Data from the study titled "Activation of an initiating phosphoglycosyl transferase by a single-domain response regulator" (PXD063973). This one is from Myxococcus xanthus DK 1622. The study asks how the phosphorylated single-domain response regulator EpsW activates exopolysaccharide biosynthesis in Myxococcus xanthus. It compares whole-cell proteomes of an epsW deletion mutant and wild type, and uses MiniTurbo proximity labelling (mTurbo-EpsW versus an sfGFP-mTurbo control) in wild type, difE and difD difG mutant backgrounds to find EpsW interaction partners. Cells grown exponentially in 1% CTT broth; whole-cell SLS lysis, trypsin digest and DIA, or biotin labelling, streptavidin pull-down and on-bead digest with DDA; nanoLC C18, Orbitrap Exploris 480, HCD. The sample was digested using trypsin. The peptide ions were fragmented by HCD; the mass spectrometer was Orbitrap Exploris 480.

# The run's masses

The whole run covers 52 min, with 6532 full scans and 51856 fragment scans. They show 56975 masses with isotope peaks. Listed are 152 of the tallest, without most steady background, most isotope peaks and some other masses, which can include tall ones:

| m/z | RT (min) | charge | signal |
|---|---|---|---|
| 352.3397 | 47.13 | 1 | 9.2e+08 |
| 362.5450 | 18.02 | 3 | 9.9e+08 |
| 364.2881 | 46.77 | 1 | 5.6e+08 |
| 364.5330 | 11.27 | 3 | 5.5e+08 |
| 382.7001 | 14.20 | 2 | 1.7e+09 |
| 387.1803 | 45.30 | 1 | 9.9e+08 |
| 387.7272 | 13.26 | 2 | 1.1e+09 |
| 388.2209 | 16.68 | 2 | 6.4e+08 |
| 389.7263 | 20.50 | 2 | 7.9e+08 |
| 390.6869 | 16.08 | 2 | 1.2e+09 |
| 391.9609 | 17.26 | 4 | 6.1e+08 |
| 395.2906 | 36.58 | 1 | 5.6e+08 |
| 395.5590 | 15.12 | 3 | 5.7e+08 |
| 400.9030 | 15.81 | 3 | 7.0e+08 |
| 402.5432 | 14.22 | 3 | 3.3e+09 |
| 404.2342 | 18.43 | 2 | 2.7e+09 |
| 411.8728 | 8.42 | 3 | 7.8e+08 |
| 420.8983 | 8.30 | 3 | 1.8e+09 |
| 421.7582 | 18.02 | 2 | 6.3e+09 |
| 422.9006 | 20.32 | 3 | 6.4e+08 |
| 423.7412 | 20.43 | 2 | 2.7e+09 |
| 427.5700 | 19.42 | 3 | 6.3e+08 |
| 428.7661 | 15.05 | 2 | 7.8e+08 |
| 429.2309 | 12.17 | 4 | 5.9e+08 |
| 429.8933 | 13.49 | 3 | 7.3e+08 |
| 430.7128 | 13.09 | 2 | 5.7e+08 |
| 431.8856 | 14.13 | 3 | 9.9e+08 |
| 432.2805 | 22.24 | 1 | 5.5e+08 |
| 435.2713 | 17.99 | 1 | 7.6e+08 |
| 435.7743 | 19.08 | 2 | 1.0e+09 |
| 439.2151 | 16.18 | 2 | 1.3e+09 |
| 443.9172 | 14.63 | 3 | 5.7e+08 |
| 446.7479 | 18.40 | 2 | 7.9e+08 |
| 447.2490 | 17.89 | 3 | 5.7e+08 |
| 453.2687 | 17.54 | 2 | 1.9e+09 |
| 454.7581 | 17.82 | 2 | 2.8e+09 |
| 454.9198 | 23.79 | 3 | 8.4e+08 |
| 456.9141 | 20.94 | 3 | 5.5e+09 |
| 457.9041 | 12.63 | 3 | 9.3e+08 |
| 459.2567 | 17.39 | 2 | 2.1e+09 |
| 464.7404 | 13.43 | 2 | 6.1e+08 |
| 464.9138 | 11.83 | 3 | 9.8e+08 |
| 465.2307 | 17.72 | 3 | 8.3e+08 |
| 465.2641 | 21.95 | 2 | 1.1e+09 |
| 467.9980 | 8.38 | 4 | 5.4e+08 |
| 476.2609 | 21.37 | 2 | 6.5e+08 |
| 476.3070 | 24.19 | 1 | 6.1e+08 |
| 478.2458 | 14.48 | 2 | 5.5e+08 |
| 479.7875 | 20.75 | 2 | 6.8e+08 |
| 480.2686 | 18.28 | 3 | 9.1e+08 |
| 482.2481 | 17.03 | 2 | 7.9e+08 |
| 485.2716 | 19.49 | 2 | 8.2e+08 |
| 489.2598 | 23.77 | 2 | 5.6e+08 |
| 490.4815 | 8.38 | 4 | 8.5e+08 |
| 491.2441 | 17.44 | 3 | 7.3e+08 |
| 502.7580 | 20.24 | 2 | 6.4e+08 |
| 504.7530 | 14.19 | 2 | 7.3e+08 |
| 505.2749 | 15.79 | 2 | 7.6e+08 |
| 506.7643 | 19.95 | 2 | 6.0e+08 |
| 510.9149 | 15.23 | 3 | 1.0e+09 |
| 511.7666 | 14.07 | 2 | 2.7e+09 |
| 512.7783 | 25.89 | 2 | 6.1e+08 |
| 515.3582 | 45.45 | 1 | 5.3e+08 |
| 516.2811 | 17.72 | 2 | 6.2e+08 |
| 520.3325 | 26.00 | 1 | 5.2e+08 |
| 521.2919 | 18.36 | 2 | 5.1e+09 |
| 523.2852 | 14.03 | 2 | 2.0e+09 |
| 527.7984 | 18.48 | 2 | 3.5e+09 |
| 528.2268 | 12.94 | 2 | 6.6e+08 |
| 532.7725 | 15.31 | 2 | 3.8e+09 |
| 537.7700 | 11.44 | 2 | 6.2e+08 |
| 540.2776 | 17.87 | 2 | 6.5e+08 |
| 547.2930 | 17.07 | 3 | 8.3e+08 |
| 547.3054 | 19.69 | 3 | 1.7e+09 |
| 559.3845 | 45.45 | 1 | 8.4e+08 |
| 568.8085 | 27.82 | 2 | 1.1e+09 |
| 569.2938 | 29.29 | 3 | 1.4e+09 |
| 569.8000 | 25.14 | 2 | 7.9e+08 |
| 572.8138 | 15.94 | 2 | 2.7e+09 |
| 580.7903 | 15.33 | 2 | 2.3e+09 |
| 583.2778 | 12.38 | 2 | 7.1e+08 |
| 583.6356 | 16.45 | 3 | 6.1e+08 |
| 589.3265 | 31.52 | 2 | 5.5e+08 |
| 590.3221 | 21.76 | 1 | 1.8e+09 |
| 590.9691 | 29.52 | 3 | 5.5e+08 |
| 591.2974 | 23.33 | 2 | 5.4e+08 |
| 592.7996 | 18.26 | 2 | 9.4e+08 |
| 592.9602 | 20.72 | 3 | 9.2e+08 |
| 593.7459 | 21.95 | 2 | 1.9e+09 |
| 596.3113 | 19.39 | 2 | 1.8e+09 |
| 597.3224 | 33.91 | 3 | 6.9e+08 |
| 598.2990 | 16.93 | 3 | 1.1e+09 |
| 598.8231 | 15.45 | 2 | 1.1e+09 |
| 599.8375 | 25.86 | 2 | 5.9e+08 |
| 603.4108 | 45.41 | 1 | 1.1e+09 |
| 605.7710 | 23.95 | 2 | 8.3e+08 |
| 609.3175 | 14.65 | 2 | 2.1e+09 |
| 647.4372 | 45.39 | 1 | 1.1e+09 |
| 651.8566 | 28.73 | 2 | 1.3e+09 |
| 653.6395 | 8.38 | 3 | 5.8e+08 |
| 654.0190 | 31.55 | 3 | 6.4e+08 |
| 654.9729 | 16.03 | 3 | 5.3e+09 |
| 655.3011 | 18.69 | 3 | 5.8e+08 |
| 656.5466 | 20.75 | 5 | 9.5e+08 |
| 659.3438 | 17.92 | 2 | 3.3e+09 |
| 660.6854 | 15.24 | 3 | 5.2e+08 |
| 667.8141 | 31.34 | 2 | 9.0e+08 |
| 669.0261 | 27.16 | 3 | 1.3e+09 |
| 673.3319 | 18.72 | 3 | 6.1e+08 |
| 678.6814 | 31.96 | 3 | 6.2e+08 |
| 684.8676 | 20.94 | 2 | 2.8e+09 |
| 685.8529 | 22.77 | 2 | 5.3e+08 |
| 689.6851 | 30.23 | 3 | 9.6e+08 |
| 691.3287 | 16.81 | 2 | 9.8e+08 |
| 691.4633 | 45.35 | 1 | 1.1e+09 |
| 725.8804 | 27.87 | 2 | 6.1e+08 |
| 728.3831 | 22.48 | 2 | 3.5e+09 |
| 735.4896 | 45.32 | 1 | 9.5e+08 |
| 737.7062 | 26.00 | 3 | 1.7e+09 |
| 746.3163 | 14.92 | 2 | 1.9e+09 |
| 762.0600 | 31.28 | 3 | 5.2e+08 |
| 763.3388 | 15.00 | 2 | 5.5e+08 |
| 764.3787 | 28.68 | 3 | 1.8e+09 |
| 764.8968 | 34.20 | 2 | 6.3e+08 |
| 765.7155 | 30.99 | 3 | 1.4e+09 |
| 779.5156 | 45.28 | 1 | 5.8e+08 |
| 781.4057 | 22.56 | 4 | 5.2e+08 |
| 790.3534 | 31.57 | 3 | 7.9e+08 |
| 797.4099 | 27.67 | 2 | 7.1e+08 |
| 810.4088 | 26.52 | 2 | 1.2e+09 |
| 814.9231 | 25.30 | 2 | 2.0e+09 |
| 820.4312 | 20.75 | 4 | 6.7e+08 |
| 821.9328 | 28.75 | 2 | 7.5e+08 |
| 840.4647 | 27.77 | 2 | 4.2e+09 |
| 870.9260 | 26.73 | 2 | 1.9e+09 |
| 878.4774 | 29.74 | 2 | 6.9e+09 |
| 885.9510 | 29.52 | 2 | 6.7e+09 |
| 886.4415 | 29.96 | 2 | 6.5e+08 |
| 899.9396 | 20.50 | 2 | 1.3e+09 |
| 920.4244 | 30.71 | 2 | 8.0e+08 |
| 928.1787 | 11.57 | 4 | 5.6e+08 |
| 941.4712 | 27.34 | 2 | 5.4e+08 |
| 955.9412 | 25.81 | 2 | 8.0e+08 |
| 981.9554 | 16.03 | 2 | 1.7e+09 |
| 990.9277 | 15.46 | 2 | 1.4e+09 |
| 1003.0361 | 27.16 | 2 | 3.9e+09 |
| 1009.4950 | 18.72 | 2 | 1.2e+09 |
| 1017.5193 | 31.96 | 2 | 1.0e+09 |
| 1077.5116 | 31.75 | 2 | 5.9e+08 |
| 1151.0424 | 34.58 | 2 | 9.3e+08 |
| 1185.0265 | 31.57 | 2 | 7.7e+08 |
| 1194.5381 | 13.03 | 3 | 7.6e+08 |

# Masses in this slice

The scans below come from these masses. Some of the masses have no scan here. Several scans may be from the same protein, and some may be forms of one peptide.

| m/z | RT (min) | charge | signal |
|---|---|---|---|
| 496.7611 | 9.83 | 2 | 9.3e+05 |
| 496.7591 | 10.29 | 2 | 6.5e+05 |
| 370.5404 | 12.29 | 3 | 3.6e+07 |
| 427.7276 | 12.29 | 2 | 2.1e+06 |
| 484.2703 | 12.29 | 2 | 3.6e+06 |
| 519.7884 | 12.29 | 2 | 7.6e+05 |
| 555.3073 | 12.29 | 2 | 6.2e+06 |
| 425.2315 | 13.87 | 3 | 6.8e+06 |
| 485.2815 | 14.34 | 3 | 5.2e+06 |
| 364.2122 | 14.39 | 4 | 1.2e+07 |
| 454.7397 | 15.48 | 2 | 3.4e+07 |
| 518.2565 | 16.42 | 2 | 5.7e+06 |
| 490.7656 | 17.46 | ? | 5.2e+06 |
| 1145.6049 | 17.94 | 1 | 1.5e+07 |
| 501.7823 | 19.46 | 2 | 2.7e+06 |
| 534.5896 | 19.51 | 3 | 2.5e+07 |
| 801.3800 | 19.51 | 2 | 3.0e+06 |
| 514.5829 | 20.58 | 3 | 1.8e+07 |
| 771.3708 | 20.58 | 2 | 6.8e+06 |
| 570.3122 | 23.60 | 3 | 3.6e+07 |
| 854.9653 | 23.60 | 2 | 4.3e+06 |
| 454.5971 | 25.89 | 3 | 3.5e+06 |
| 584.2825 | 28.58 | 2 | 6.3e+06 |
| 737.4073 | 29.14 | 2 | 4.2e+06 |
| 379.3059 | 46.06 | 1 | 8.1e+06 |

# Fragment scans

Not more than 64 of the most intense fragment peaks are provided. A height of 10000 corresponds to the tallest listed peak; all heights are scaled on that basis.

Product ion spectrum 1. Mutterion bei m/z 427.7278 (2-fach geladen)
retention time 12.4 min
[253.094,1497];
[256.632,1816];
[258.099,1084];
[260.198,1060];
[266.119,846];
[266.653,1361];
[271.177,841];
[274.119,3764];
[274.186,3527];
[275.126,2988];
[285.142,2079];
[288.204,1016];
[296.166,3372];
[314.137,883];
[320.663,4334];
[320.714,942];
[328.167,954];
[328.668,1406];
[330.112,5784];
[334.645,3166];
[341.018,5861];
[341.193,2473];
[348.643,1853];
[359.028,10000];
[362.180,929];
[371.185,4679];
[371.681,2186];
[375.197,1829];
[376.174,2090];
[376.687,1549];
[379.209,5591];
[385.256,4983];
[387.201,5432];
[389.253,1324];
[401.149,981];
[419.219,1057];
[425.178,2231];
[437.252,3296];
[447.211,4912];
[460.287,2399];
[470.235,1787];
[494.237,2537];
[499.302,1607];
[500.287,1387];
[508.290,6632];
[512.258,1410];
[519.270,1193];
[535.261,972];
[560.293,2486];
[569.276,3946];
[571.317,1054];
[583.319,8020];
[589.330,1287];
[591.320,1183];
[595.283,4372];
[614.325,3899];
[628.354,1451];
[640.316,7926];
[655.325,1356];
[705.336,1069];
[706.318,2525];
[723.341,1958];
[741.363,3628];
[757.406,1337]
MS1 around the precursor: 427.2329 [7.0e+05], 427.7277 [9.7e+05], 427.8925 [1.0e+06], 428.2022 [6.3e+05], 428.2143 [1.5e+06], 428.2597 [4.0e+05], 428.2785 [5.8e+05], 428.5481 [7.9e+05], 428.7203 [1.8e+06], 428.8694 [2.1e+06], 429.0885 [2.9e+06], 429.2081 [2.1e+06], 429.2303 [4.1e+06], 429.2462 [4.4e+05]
Peak assignments: 375.197 y3+; 512.258 y4+; 256.632 y4++; 569.276 y5+; 285.142 y5++; 640.316 y6+; 320.663 y6++; 741.363 y7+; 371.185 y7++; 494.237 y4-H2O+; 723.341 y7-H2O+; 362.180 y7-H2O++; 419.219 parent-NH3++
Peptide call: LTAGHAER (very strong)
From: DUF3445 domain-containing protein (MXAN_7111, Q1CWJ9)

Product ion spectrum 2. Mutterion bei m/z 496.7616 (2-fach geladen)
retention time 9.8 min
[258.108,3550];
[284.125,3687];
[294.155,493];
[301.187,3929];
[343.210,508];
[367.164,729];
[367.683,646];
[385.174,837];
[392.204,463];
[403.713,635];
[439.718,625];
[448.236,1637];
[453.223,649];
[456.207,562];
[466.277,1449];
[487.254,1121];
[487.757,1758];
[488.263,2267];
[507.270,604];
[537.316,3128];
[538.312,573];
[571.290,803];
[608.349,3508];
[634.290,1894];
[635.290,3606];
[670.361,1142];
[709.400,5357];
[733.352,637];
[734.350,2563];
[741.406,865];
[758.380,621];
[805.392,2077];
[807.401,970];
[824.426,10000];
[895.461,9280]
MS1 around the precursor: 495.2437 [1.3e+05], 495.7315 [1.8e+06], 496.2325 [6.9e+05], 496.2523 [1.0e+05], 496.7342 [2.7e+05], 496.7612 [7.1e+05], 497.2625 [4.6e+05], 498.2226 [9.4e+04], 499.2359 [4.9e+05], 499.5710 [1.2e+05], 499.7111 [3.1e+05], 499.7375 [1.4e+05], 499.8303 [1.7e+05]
Peak assignments: 466.277 y3+; 537.316 y4+; 608.349 y5+; 709.400 y6+; 824.426 y7+; 895.461 y8+; 448.236 y8++; 284.125 b3+; 385.174 b4+; 456.207 b5+; 807.401 y7-NH3+; 403.713 y7-H2O++; 439.718 y8-NH3++; 367.164 b4-H2O+; 487.757 parent-H2O++
Peptide call: PADTAAYKR (very strong)
From: DUF3445 domain-containing protein (MXAN_7111, Q1CWJ9)

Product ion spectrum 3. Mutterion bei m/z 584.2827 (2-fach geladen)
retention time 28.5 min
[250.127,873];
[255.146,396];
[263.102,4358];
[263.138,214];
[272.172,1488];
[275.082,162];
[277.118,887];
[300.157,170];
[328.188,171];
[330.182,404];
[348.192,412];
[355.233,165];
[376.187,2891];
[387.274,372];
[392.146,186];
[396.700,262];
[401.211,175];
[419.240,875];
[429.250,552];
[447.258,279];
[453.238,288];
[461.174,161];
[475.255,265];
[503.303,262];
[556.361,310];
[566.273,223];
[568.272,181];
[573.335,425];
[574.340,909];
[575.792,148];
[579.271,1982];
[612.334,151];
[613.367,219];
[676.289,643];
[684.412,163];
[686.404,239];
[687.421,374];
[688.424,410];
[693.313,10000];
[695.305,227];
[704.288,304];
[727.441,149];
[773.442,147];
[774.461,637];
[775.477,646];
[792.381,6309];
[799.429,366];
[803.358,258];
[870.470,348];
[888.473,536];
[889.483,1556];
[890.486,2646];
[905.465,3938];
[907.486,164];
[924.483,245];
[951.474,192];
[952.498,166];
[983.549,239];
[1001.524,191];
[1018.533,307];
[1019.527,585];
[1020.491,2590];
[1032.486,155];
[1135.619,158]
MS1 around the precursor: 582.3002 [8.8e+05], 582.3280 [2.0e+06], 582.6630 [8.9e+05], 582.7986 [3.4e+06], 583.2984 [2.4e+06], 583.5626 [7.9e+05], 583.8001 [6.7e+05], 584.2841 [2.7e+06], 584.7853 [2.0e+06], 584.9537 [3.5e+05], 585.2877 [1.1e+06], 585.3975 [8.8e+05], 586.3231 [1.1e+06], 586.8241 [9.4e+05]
Peak assignments: none
Peptide call: no peptide assigned

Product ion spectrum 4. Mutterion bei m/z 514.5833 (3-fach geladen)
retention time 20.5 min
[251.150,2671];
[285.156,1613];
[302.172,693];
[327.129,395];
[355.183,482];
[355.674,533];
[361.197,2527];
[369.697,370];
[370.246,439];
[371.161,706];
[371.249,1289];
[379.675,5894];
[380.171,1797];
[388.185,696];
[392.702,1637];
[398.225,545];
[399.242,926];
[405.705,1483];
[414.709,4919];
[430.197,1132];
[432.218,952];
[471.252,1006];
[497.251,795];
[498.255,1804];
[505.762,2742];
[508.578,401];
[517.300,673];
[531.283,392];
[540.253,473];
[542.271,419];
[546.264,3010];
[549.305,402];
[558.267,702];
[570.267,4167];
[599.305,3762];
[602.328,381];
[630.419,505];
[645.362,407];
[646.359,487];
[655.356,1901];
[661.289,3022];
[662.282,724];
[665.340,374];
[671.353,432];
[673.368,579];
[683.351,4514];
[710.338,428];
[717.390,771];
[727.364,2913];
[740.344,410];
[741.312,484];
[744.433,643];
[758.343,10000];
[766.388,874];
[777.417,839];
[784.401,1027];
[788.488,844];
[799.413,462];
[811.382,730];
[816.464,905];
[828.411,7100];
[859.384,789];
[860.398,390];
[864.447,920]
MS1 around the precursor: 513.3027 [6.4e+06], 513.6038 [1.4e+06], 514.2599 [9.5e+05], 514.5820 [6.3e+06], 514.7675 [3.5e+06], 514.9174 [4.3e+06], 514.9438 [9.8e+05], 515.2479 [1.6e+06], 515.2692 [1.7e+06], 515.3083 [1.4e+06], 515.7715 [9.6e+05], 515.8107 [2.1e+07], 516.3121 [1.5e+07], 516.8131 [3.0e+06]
Peak assignments: 432.218 y4+; 546.264 y5+; 661.289 y6+; 758.343 y7+; 379.675 y7++; 859.384 y8+; 430.197 y8++; 251.150 b2+; 570.267 b5+; 683.351 b6+; 784.401 b7+; 392.702 b7++; 741.312 y7-NH3+; 371.161 y7-NH3++; 665.340 b6-H2O+; 766.388 b7-H2O+; 542.271 a5+; 655.356 a6+; 508.578 parent-H2O+++; 327.129 internal-PDN
Peptide call: HLFDGITPDNAGER (very strong)
From: DUF3445 domain-containing protein (MXAN_7111, Q1CWJ9)

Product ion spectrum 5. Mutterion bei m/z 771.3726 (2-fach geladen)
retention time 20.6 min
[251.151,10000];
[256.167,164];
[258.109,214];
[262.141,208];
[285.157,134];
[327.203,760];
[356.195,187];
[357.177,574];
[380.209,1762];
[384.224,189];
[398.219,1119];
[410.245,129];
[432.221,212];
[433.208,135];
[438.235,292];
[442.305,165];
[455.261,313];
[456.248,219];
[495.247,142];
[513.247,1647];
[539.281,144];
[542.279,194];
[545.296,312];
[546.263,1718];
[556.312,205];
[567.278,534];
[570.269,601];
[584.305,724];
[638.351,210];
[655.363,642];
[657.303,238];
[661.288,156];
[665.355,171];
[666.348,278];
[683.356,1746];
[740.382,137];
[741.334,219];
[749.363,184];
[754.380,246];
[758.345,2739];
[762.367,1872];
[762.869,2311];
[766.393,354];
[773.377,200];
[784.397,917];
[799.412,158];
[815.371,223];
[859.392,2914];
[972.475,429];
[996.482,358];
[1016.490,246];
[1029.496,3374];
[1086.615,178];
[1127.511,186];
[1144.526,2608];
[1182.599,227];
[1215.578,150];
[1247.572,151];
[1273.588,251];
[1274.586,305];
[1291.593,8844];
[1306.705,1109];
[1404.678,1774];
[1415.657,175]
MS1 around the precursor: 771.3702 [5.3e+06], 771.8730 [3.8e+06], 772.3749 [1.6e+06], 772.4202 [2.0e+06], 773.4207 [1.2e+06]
The same neutral mass as scan 4, at another charge and at about the same time. The peaks in common include that scan's b5+, b6+, b7+, y4+, y5+, y6+, y7+ and y8+.
Peak assignments: 432.221 y4+; 546.263 y5+; 661.288 y6+; 758.345 y7+; 859.392 y8+; 972.475 y9+; 1029.496 y10+; 1144.526 y11+; 1291.593 y12+; 1404.678 y13+; 251.151 b2+; 398.219 b3+; 513.247 b4+; 570.269 b5+; 683.356 b6+; 784.397 b7+; 996.482 b9+; 1273.588 y12-H2O+; 380.209 b3-H2O+; 766.393 b7-H2O+; 762.367 parent-H2O++; 258.109 internal-AGE; 433.208 internal-LFDG; 762.869 parent-H2O++ M+1; 1274.586 y12-H2O+ M+1
Peptide call: HLFDGITPDNAGER (very strong)
From: DUF3445 domain-containing protein (MXAN_7111, Q1CWJ9)

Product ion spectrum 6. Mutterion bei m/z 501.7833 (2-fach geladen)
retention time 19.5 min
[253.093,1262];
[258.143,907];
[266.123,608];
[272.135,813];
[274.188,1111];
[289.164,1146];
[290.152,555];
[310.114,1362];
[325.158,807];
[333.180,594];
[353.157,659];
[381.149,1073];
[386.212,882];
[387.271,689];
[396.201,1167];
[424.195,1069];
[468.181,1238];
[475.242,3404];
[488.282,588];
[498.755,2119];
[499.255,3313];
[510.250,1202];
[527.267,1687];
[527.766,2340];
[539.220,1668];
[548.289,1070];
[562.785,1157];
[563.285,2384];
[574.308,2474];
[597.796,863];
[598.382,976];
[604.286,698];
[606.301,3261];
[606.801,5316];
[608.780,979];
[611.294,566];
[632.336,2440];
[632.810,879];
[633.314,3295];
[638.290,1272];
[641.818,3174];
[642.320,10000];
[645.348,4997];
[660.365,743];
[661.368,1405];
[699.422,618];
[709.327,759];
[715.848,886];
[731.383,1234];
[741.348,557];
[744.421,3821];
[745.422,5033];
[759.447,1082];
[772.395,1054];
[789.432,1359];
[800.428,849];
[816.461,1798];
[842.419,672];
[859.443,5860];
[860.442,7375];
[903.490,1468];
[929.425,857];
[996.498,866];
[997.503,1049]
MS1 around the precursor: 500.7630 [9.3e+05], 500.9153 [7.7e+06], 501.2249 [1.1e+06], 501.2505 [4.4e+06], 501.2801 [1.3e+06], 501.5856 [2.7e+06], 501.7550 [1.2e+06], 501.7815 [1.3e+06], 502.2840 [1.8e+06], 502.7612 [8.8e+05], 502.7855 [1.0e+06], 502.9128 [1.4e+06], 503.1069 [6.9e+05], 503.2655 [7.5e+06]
Peak assignments: 632.336 y6+; 745.422 y7+; 816.461 y8+; 903.490 y9+; 258.143 b3+
Peptide call: VSALEGLSAR (strong)
From: Zinc-finger domain-containing protein (MXAN_1511, Q1DC60)
Another precursor seems to contribute: AFASAGHDVAVWNR (3+), giving 289.164 y2+; 290.152 b3+; 475.242 y3+; 574.308 y4+; 645.348 y5+; 744.421 y6+; 859.443 y7+; 996.498 y8+

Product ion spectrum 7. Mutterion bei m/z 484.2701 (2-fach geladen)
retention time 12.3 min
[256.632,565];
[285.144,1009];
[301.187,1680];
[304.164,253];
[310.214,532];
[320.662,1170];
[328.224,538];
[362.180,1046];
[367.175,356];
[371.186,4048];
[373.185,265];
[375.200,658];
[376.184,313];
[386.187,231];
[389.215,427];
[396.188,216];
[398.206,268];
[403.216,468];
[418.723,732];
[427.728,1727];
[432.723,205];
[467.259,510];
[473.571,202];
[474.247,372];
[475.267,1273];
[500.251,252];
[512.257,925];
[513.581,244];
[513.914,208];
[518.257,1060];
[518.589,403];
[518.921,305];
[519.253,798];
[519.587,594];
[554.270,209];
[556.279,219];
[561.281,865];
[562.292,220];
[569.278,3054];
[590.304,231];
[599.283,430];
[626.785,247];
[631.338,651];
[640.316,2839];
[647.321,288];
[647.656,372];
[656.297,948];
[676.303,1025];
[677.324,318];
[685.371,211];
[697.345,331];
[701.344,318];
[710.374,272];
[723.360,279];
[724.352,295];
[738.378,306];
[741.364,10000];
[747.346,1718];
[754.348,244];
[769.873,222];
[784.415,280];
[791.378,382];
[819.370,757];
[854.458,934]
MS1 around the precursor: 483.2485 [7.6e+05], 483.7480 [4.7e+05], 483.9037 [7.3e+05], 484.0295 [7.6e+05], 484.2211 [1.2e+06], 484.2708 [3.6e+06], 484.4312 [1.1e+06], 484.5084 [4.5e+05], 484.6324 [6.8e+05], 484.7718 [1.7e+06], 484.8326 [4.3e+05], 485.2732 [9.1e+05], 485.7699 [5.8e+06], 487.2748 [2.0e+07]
Compared with scan 1, this peptide measures about 113.08 Da heavier. The two peak together, so the shorter may have broken off the longer in the ion source. The peaks in common include scan 1's y4+, y4++, y5+, y5++, y6+, y6++, y7+ and y7++.
Peak assignments: 304.164 y2+; 375.200 y3+; 512.257 y4+; 256.632 y4++; 569.278 y5+; 285.144 y5++; 640.316 y6+; 320.662 y6++; 741.364 y7+; 371.186 y7++; 854.458 y8+; 427.728 y8++; 328.224 b3+; 723.360 y7-H2O+; 362.180 y7-H2O++; 418.723 y8-H2O++; 310.214 b3-H2O+; 475.267 parent-H2O++; 367.175 internal-TAGH
Peptide call: LLTAGHAER (very strong)
From: DUF3445 domain-containing protein (MXAN_7111, Q1CWJ9)

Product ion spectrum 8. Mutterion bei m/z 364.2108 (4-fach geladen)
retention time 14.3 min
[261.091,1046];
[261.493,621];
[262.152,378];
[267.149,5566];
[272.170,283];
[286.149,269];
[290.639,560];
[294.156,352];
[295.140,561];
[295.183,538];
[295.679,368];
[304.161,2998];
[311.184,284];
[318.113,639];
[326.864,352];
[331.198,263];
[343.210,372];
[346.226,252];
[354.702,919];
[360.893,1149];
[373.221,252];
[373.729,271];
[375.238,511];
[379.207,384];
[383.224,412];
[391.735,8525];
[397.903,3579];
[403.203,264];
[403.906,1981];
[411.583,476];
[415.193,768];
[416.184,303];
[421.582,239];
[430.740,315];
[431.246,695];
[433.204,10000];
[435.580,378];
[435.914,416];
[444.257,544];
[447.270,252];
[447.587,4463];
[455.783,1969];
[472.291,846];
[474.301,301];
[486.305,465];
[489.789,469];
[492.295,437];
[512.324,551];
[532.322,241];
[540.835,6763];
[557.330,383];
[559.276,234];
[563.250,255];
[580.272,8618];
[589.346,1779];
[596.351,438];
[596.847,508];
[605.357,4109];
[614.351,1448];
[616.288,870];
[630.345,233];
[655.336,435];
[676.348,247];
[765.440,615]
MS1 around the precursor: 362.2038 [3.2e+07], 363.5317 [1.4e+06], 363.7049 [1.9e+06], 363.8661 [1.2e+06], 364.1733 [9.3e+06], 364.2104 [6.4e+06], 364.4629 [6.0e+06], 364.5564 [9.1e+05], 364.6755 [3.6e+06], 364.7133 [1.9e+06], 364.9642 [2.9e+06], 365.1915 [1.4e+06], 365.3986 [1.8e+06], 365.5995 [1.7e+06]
Peak assignments: 375.238 y3+; 472.291 y4+; 343.210 y6++; 391.735 y7++; 261.493 y7+++; 455.783 y8++; 512.324 y9++; 540.835 y10++; 360.893 y10+++; 605.357 y11++; 403.906 y11+++; 447.587 y12+++; 765.440 y7-NH3+; 383.224 y7-NH3++; 447.270 y8-NH3++; 532.322 y10-NH3++; 596.351 y11-H2O++; 596.847 y11-NH3++; 261.091 internal-ME; 311.184 internal-PGR; 318.113 internal-MEG
Peptide call: LMEGLKPGRPVTR (strong)
From: DUF3445 domain-containing protein (MXAN_7111, Q1CWJ9)

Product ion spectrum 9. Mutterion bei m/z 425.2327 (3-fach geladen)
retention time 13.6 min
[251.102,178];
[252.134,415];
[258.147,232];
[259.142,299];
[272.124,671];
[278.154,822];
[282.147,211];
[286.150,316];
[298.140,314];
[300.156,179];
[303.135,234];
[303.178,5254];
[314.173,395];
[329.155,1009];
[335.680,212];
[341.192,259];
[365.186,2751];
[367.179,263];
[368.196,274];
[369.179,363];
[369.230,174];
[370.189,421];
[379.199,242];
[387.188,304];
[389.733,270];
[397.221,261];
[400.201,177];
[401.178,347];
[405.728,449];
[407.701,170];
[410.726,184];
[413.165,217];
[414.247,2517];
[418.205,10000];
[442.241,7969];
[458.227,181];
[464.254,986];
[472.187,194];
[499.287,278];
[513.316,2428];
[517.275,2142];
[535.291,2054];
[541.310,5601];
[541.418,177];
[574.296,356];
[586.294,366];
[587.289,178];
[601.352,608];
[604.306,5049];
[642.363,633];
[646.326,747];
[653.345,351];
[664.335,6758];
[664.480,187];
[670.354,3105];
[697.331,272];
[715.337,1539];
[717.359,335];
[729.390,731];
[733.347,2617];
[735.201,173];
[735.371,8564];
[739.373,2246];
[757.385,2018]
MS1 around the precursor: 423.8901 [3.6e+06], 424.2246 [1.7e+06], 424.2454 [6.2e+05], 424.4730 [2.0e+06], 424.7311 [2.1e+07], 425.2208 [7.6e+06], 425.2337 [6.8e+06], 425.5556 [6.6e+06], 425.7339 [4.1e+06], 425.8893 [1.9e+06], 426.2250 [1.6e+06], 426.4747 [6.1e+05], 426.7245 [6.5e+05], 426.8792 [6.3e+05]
Peak assignments: none
Peptide call: no reliable match
Some peaks fit a peptide that may have been co-isolated: IAEAVSMK (2+), giving 278.154 y2+; 314.173 b3+; 365.186 y3+; 464.254 y4+; 535.291 y5+; 664.335 y6+; 735.371 y7+

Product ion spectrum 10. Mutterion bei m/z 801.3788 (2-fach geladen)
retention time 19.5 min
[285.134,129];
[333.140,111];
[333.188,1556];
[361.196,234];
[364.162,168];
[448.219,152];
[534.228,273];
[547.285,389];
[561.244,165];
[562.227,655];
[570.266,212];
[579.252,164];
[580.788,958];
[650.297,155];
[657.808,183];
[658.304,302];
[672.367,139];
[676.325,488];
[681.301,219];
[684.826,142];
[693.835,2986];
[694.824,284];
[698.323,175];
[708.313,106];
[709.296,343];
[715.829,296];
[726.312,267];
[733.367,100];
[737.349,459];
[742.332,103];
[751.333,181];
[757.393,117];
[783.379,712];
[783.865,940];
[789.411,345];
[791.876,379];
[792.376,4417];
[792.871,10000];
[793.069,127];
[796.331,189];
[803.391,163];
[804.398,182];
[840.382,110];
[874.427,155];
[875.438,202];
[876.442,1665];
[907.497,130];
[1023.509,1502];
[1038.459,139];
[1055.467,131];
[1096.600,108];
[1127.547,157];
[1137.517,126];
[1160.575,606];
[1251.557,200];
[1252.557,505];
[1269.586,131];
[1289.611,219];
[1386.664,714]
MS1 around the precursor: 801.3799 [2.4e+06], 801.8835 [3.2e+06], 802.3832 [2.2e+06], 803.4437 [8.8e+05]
Peak assignments: 333.188 y3+; 448.219 y4+; 547.285 y5+; 676.325 y6+; 789.411 y7+; 876.442 y8+; 1023.509 y9+; 1160.575 y10+; 580.788 y10++; 1289.611 y11+; 1386.664 y12+; 693.835 y12++; 737.349 y13++; 579.252 b5+; 684.826 y12-H2O++; 561.244 b5-H2O+; 562.227 b5-NH3+; 708.313 b6-H2O+; 709.296 b6-NH3+; 796.331 b7-NH3+; 1038.459 b9-NH3+; 1137.517 b10-NH3+; 1251.557 b11-H2O+; 1252.557 b11-NH3+; 792.376 parent-H2O++; 792.871 parent-NH3++; 285.134 internal-HF; 364.162 internal-PEH
Peptide call: QSPEHFSLEVDGTR (very strong)
From: DUF3445 domain-containing protein (MXAN_7111, Q1CWJ9)

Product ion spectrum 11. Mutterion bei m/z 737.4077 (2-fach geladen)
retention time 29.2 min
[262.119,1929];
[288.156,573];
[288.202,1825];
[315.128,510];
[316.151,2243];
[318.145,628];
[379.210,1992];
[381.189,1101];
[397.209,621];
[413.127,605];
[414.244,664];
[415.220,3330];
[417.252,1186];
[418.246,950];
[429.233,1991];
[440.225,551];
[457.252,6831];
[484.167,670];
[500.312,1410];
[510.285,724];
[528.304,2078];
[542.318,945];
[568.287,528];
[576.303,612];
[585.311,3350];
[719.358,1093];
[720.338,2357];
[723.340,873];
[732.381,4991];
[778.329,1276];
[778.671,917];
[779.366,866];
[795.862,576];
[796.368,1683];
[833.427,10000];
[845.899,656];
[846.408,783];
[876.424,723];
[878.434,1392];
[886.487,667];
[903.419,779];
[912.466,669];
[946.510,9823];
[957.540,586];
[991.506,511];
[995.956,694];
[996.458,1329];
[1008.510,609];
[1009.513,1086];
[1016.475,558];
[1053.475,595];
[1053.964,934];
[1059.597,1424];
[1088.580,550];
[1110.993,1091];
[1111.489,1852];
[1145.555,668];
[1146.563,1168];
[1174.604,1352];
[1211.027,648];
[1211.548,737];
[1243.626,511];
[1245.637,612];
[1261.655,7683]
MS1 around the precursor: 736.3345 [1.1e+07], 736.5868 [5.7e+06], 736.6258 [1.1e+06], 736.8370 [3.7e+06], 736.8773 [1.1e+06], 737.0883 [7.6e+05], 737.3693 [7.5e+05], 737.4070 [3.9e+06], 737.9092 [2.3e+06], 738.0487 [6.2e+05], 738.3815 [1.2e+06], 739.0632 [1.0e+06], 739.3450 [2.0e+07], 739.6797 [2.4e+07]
Peak assignments: 457.252 y4+; 585.311 y5+; 732.381 y6+; 833.427 y7+; 946.510 y8+; 1059.597 y9+; 1261.655 y11+; 415.220 b4+; 528.304 b5+; 440.225 y4-NH3+; 568.287 y5-NH3+; 397.209 b4-H2O+; 500.312 a5+; 316.151 internal-SDI; 429.233 internal-SDIL
Peptide call: LVSDILTFQPQGR (very strong)
From: VWFA domain-containing protein (MXAN_5665, Q1D0M0)

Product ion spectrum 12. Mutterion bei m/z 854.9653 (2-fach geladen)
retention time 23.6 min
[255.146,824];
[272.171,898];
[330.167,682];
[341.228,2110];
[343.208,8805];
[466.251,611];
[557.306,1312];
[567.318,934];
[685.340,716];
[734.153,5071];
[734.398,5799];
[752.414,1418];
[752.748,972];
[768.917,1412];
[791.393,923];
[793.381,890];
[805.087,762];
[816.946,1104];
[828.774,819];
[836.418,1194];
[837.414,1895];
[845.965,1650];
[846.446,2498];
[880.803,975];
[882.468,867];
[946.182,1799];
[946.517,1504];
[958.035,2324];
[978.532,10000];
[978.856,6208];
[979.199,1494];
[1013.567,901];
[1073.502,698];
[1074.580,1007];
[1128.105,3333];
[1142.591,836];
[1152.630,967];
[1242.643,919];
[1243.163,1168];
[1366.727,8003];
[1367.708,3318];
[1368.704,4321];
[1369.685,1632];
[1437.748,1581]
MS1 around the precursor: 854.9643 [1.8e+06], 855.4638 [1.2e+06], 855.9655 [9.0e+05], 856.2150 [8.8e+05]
Peak assignments: 272.171 y2+; 343.208 y3+; 557.306 y5+; 1013.567 y9+; 1142.591 y10+; 1368.704 y12+; 341.228 b3+; 567.318 b5+; 1152.630 b10+; 1366.727 b12+; 1437.748 b13+; 255.146 y2-NH3+; 845.965 parent-H2O++; 846.446 parent-NH3++
Peptide call: ALRPEETLIEVDAPR (strong)
From: DUF3445 domain-containing protein (MXAN_7111, Q1CWJ9)

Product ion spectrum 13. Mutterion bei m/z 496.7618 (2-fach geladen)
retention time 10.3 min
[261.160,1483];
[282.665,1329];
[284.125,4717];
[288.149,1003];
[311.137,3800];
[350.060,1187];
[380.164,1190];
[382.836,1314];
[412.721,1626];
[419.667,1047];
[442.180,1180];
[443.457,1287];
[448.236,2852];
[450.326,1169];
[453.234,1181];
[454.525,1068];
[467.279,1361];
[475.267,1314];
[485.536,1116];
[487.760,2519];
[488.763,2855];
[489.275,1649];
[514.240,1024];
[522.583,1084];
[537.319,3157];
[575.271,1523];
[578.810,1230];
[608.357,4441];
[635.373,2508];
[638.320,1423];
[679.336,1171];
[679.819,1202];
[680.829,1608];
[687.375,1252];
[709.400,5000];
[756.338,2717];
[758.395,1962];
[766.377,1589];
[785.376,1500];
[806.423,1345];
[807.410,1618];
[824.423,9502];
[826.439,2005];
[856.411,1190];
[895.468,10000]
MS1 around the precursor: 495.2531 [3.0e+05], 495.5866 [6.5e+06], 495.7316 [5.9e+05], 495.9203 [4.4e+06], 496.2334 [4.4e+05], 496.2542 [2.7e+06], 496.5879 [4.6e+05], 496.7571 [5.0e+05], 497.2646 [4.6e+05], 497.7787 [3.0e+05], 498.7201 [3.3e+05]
The same precursor as scan 2. The peaks in common include that scan's b3+, y4+, y5+, y6+, y7+, y8+ and y8++.
Peak assignments: 537.319 y4+; 608.357 y5+; 709.400 y6+; 824.423 y7+; 412.721 y7++; 895.468 y8+; 448.236 y8++; 284.125 b3+; 806.423 y7-H2O+; 807.410 y7-NH3+; 487.760 parent-H2O++
Peptide call: PADTAAYKR (very strong)
From: DUF3445 domain-containing protein (MXAN_7111, Q1CWJ9)

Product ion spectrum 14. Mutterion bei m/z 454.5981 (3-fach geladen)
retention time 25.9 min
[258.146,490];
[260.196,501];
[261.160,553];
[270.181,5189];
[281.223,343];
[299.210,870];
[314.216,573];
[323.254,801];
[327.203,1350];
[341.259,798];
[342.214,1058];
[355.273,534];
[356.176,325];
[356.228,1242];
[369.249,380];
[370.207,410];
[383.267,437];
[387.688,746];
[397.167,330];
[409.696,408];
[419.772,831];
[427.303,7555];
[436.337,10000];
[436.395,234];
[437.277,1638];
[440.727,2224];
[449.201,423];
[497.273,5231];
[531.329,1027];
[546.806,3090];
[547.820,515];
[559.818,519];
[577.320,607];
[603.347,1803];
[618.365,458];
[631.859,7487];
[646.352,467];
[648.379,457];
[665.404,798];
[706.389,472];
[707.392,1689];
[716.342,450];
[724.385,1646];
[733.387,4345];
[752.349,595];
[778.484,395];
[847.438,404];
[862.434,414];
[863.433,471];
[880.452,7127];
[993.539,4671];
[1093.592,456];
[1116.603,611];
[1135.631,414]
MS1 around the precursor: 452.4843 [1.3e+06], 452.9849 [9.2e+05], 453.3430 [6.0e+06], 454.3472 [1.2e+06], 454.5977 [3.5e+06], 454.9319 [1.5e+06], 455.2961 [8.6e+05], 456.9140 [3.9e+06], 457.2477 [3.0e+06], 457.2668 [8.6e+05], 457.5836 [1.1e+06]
Peak assignments: 531.329 y4+; 646.352 y5+; 733.387 y6+; 880.452 y7+; 440.727 y7++; 993.539 y8+; 497.273 y8++; 546.806 y9++; 603.347 y10++; 631.859 y11++; 270.181 b3+; 369.249 b4+; 258.146 y2-H2O+; 862.434 y7-H2O+; 863.433 y7-NH3+; 261.160 internal-LF; 383.267 internal-GLVL
Peptide call: VGLVLFSDRVEK (very strong)
From: VWFA domain-containing protein (MXAN_5665, Q1D0M0)

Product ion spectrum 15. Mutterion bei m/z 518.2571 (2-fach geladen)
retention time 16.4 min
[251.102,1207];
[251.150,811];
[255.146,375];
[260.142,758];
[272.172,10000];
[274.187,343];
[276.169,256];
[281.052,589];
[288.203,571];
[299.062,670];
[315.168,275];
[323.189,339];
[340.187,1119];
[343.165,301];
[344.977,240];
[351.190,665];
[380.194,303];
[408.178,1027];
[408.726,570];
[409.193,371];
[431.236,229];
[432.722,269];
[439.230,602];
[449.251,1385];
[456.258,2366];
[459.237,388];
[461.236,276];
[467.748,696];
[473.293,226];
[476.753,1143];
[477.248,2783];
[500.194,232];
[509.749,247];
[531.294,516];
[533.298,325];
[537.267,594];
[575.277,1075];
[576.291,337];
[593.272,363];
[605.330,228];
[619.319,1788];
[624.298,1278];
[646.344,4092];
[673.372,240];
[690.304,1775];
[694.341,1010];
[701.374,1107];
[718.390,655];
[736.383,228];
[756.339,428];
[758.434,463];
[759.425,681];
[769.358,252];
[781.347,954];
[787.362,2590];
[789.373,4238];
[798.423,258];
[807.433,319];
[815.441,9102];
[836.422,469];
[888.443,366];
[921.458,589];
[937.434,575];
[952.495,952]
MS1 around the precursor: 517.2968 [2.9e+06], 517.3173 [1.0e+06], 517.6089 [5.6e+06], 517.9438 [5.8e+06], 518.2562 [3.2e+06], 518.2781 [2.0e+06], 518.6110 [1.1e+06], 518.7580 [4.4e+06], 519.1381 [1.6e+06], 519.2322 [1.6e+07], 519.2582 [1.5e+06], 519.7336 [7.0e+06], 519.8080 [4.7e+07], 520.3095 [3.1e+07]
Peak assignments: 272.172 y2+; 575.277 y5+; 690.304 y6+; 789.373 y7+; 888.443 y8+; 461.236 b4+; 255.146 y2-NH3+; 509.749 parent-NH3++
Peptide call: FVVDTSDPR (very strong)
From: VWFA domain-containing protein (MXAN_5665, Q1D0M0)
Another precursor seems to contribute: MKPEIHPVYPPSR (3+), giving 260.142 b2+; 456.258 y4+; 619.319 y5+; 718.390 y6+; 736.383 b6+; 815.441 y7+; 952.495 y8+

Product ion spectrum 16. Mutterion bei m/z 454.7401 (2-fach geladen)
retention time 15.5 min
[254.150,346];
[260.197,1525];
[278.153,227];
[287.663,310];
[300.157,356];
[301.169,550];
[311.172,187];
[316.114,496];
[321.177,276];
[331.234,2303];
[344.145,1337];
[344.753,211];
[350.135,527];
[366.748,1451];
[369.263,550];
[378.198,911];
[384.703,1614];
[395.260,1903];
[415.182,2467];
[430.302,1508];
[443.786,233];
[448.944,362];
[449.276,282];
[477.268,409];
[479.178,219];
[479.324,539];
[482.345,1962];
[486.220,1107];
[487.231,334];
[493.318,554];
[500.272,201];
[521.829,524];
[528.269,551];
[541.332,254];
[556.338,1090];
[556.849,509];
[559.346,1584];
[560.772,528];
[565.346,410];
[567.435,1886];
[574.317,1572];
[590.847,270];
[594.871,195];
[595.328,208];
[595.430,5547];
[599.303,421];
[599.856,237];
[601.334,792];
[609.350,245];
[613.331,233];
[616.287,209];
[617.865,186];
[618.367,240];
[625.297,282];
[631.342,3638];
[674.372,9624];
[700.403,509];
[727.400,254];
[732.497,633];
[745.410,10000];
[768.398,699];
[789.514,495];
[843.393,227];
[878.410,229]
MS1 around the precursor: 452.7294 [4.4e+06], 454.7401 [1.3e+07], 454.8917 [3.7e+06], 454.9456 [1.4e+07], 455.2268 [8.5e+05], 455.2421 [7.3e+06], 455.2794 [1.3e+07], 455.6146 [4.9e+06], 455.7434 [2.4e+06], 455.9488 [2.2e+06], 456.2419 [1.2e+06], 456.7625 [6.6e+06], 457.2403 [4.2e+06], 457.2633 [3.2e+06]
Peak assignments: 260.197 y2+; 331.234 y3+; 430.302 y4+; 559.346 y5+; 674.372 y6+; 745.410 y7+; 350.135 b3+; 479.178 b4+; 541.332 y5-H2O+; 727.400 y7-H2O+; 300.157 internal-EVA; 316.114 internal-ADE; 344.145 internal-DEV; 415.182 internal-ADEV
Peptide call: YADEVALK (very strong)
From: DUF3445 domain-containing protein (MXAN_7111, Q1CWJ9)
Another precursor seems to contribute: RVILLHGPVGSSK (3+), giving 321.177 y3+; 369.263 b3+; 378.198 y4+; 477.268 y5+; 482.345 b4+; 574.317 y6+; 595.430 b5+; 631.342 y7+; 768.398 y8+; 789.514 b7+

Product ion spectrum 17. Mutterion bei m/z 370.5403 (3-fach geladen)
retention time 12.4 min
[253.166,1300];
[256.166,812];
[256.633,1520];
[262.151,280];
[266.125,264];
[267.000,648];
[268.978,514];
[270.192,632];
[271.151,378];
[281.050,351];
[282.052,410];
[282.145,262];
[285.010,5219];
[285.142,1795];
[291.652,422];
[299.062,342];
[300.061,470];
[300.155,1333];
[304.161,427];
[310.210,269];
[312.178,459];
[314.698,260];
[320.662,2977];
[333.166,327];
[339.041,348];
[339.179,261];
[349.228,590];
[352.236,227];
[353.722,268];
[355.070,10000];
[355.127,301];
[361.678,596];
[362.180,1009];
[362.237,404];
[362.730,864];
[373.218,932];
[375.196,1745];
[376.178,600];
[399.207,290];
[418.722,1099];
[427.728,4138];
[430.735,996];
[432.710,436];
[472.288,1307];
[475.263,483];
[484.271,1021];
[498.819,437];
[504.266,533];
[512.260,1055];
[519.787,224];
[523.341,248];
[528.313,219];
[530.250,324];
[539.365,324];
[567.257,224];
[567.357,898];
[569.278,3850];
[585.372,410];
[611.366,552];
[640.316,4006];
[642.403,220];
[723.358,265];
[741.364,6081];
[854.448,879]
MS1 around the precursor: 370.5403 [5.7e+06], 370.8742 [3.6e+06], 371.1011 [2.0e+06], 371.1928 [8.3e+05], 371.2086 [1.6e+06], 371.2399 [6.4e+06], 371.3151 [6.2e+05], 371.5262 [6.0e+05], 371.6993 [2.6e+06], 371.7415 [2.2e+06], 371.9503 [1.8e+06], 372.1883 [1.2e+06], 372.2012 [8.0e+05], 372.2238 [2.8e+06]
Relative to scan 7, the neutral mass is about 142.07 Da heavier. The two peak together, so the shorter may have broken off the longer in the ion source. Recurring here: scan 7's y4++, y5+, y5++, y6+, y6++, y7+, y8+ and y8++.
Peak assignments: 304.161 y2+; 375.196 y3+; 512.260 y4+; 256.633 y4++; 569.278 y5+; 285.142 y5++; 640.316 y6+; 320.662 y6++; 741.364 y7+; 854.448 y8+; 427.728 y8++; 484.271 y9++; 519.787 y10++; 256.166 b3+; 723.358 y7-H2O+; 362.180 y7-H2O++; 418.722 y8-H2O++; 475.263 y9-H2O++; 266.125 internal-AGH
Peptide call: AALLTAGHAER (very strong)
From: DUF3445 domain-containing protein (MXAN_7111, Q1CWJ9)

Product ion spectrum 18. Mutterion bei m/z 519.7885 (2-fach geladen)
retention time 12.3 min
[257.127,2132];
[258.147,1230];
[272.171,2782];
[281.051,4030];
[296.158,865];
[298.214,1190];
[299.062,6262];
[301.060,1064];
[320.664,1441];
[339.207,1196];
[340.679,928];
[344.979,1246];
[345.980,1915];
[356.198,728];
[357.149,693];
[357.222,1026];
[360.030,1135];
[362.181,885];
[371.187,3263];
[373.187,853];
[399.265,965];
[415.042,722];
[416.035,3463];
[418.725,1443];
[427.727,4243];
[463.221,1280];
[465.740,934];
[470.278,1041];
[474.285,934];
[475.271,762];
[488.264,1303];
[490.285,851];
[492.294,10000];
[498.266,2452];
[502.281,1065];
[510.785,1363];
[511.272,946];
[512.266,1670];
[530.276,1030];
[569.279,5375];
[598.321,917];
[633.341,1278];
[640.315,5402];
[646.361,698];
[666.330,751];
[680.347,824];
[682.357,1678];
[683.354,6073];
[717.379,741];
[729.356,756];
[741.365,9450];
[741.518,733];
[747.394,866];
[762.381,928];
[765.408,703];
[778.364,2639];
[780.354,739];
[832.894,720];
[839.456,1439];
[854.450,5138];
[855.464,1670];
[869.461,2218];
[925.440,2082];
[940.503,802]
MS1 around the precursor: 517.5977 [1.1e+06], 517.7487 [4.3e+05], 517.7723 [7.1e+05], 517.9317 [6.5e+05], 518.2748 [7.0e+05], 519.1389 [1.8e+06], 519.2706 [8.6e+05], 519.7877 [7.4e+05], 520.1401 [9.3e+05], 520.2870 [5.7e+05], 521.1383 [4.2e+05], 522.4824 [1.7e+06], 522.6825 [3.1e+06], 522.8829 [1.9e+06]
Against scan 17, this peptide measures about 71.04 Da lighter. The two peak together, so the shorter may have broken off the longer in the ion source. Recurring here: that scan's y4+, y5+, y6+, y6++, y7+, y8+ and y8++.
Peak assignments: 512.266 y4+; 569.279 y5+; 640.315 y6+; 320.664 y6++; 741.365 y7+; 371.187 y7++; 854.450 y8+; 427.727 y8++; 298.214 b3+; 399.265 b4+; 362.181 y7-H2O++; 418.725 y8-H2O++; 475.271 y9-H2O++; 646.361 b7-H2O+; 510.785 parent-H2O++; 511.272 parent-NH3++
Peptide call: ALLTAGHAER (very strong)
From: DUF3445 domain-containing protein (MXAN_7111, Q1CWJ9)

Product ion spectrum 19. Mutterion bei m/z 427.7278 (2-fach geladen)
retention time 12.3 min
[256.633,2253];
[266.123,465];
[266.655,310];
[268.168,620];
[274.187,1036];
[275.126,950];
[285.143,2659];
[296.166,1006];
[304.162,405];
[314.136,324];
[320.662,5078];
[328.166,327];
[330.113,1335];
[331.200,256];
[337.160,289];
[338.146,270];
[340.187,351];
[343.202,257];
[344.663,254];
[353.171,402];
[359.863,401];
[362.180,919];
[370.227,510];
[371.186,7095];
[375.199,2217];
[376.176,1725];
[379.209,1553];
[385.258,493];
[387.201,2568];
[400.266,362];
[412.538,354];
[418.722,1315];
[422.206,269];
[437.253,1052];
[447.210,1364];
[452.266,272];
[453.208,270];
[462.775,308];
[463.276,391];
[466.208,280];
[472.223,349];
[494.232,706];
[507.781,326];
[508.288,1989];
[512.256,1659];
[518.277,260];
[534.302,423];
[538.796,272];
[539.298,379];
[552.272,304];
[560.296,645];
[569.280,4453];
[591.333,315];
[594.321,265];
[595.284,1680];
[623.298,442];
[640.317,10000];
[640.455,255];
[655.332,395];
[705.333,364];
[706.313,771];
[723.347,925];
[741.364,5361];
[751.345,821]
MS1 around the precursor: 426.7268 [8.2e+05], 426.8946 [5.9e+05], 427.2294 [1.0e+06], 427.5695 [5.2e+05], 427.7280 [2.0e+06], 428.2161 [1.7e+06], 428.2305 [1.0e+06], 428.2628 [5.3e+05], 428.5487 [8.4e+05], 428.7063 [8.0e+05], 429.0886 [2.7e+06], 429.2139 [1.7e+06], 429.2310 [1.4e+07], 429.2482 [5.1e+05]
The same precursor as scan 1 and at about the same time. The peaks in common include scan 1's y4+, y4++, y5+, y5++, y6+, y6++, y7+ and y7++.
Peak assignments: 304.162 y2+; 375.199 y3+; 512.256 y4+; 256.633 y4++; 569.280 y5+; 285.143 y5++; 640.317 y6+; 320.662 y6++; 741.364 y7+; 371.186 y7++; 723.347 y7-H2O+; 362.180 y7-H2O++; 268.168 b3-H2O+; 418.722 parent-H2O++; 266.123 internal-AGH; 337.160 internal-AGHA; 338.146 internal-HAE
Peptide call: LTAGHAER (very strong)
From: DUF3445 domain-containing protein (MXAN_7111, Q1CWJ9)

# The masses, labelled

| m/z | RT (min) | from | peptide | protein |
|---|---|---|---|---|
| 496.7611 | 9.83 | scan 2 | PADTAAYKR | DUF3445 domain-containing protein (Q1CWJ9) |
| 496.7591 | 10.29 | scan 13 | PADTAAYKR | DUF3445 domain-containing protein (Q1CWJ9) |
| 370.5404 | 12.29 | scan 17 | AALLTAGHAER | DUF3445 domain-containing protein (Q1CWJ9) |
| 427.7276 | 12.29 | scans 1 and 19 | LTAGHAER | DUF3445 domain-containing protein (Q1CWJ9) |
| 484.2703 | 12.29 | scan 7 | LLTAGHAER | DUF3445 domain-containing protein (Q1CWJ9) |
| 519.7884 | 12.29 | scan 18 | ALLTAGHAER | DUF3445 domain-containing protein (Q1CWJ9) |
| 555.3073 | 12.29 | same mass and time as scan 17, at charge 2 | AALLTAGHAER | DUF3445 domain-containing protein (Q1CWJ9) |
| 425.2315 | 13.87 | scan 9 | unlabelled | - |
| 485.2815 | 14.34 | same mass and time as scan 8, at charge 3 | LMEGLKPGRPVTR | DUF3445 domain-containing protein (Q1CWJ9) |
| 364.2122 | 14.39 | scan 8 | LMEGLKPGRPVTR | DUF3445 domain-containing protein (Q1CWJ9) |
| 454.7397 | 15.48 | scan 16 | YADEVALK | DUF3445 domain-containing protein (Q1CWJ9) |
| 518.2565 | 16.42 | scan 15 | FVVDTSDPR | VWFA domain-containing protein (Q1D0M0) |
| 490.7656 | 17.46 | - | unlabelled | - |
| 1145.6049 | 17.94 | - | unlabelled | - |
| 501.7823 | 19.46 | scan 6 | VSALEGLSAR | Zinc-finger domain-containing protein (Q1DC60) |
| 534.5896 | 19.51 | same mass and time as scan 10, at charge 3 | QSPEHFSLEVDGTR | DUF3445 domain-containing protein (Q1CWJ9) |
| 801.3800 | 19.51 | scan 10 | QSPEHFSLEVDGTR | DUF3445 domain-containing protein (Q1CWJ9) |
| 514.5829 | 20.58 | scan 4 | HLFDGITPDNAGER | DUF3445 domain-containing protein (Q1CWJ9) |
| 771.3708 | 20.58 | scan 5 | HLFDGITPDNAGER | DUF3445 domain-containing protein (Q1CWJ9) |
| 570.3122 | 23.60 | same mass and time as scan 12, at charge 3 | ALRPEETLIEVDAPR | DUF3445 domain-containing protein (Q1CWJ9) |
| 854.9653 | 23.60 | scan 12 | ALRPEETLIEVDAPR | DUF3445 domain-containing protein (Q1CWJ9) |
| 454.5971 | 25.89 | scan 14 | VGLVLFSDRVEK | VWFA domain-containing protein (Q1D0M0) |
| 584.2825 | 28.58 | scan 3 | unlabelled | - |
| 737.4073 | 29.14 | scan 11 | LVSDILTFQPQGR | VWFA domain-containing protein (Q1D0M0) |
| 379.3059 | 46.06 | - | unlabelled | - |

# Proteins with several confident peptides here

- Scans 1, 2, 4, 5, 7, 8, 10, 12, 13, 16, 17, 18 and 19: 10 peptides of DUF3445 domain-containing protein (MXAN_7111, Q1CWJ9). These scans cover residues 20-53, 78-91, 183-195, 218-231 and 282-290 of its 313 residues.
- Scans 11, 14 and 15: 3 peptides of VWFA domain-containing protein (MXAN_5665, Q1D0M0). These scans cover residues 120-131, 145-157 and 232-240 of its 293 residues.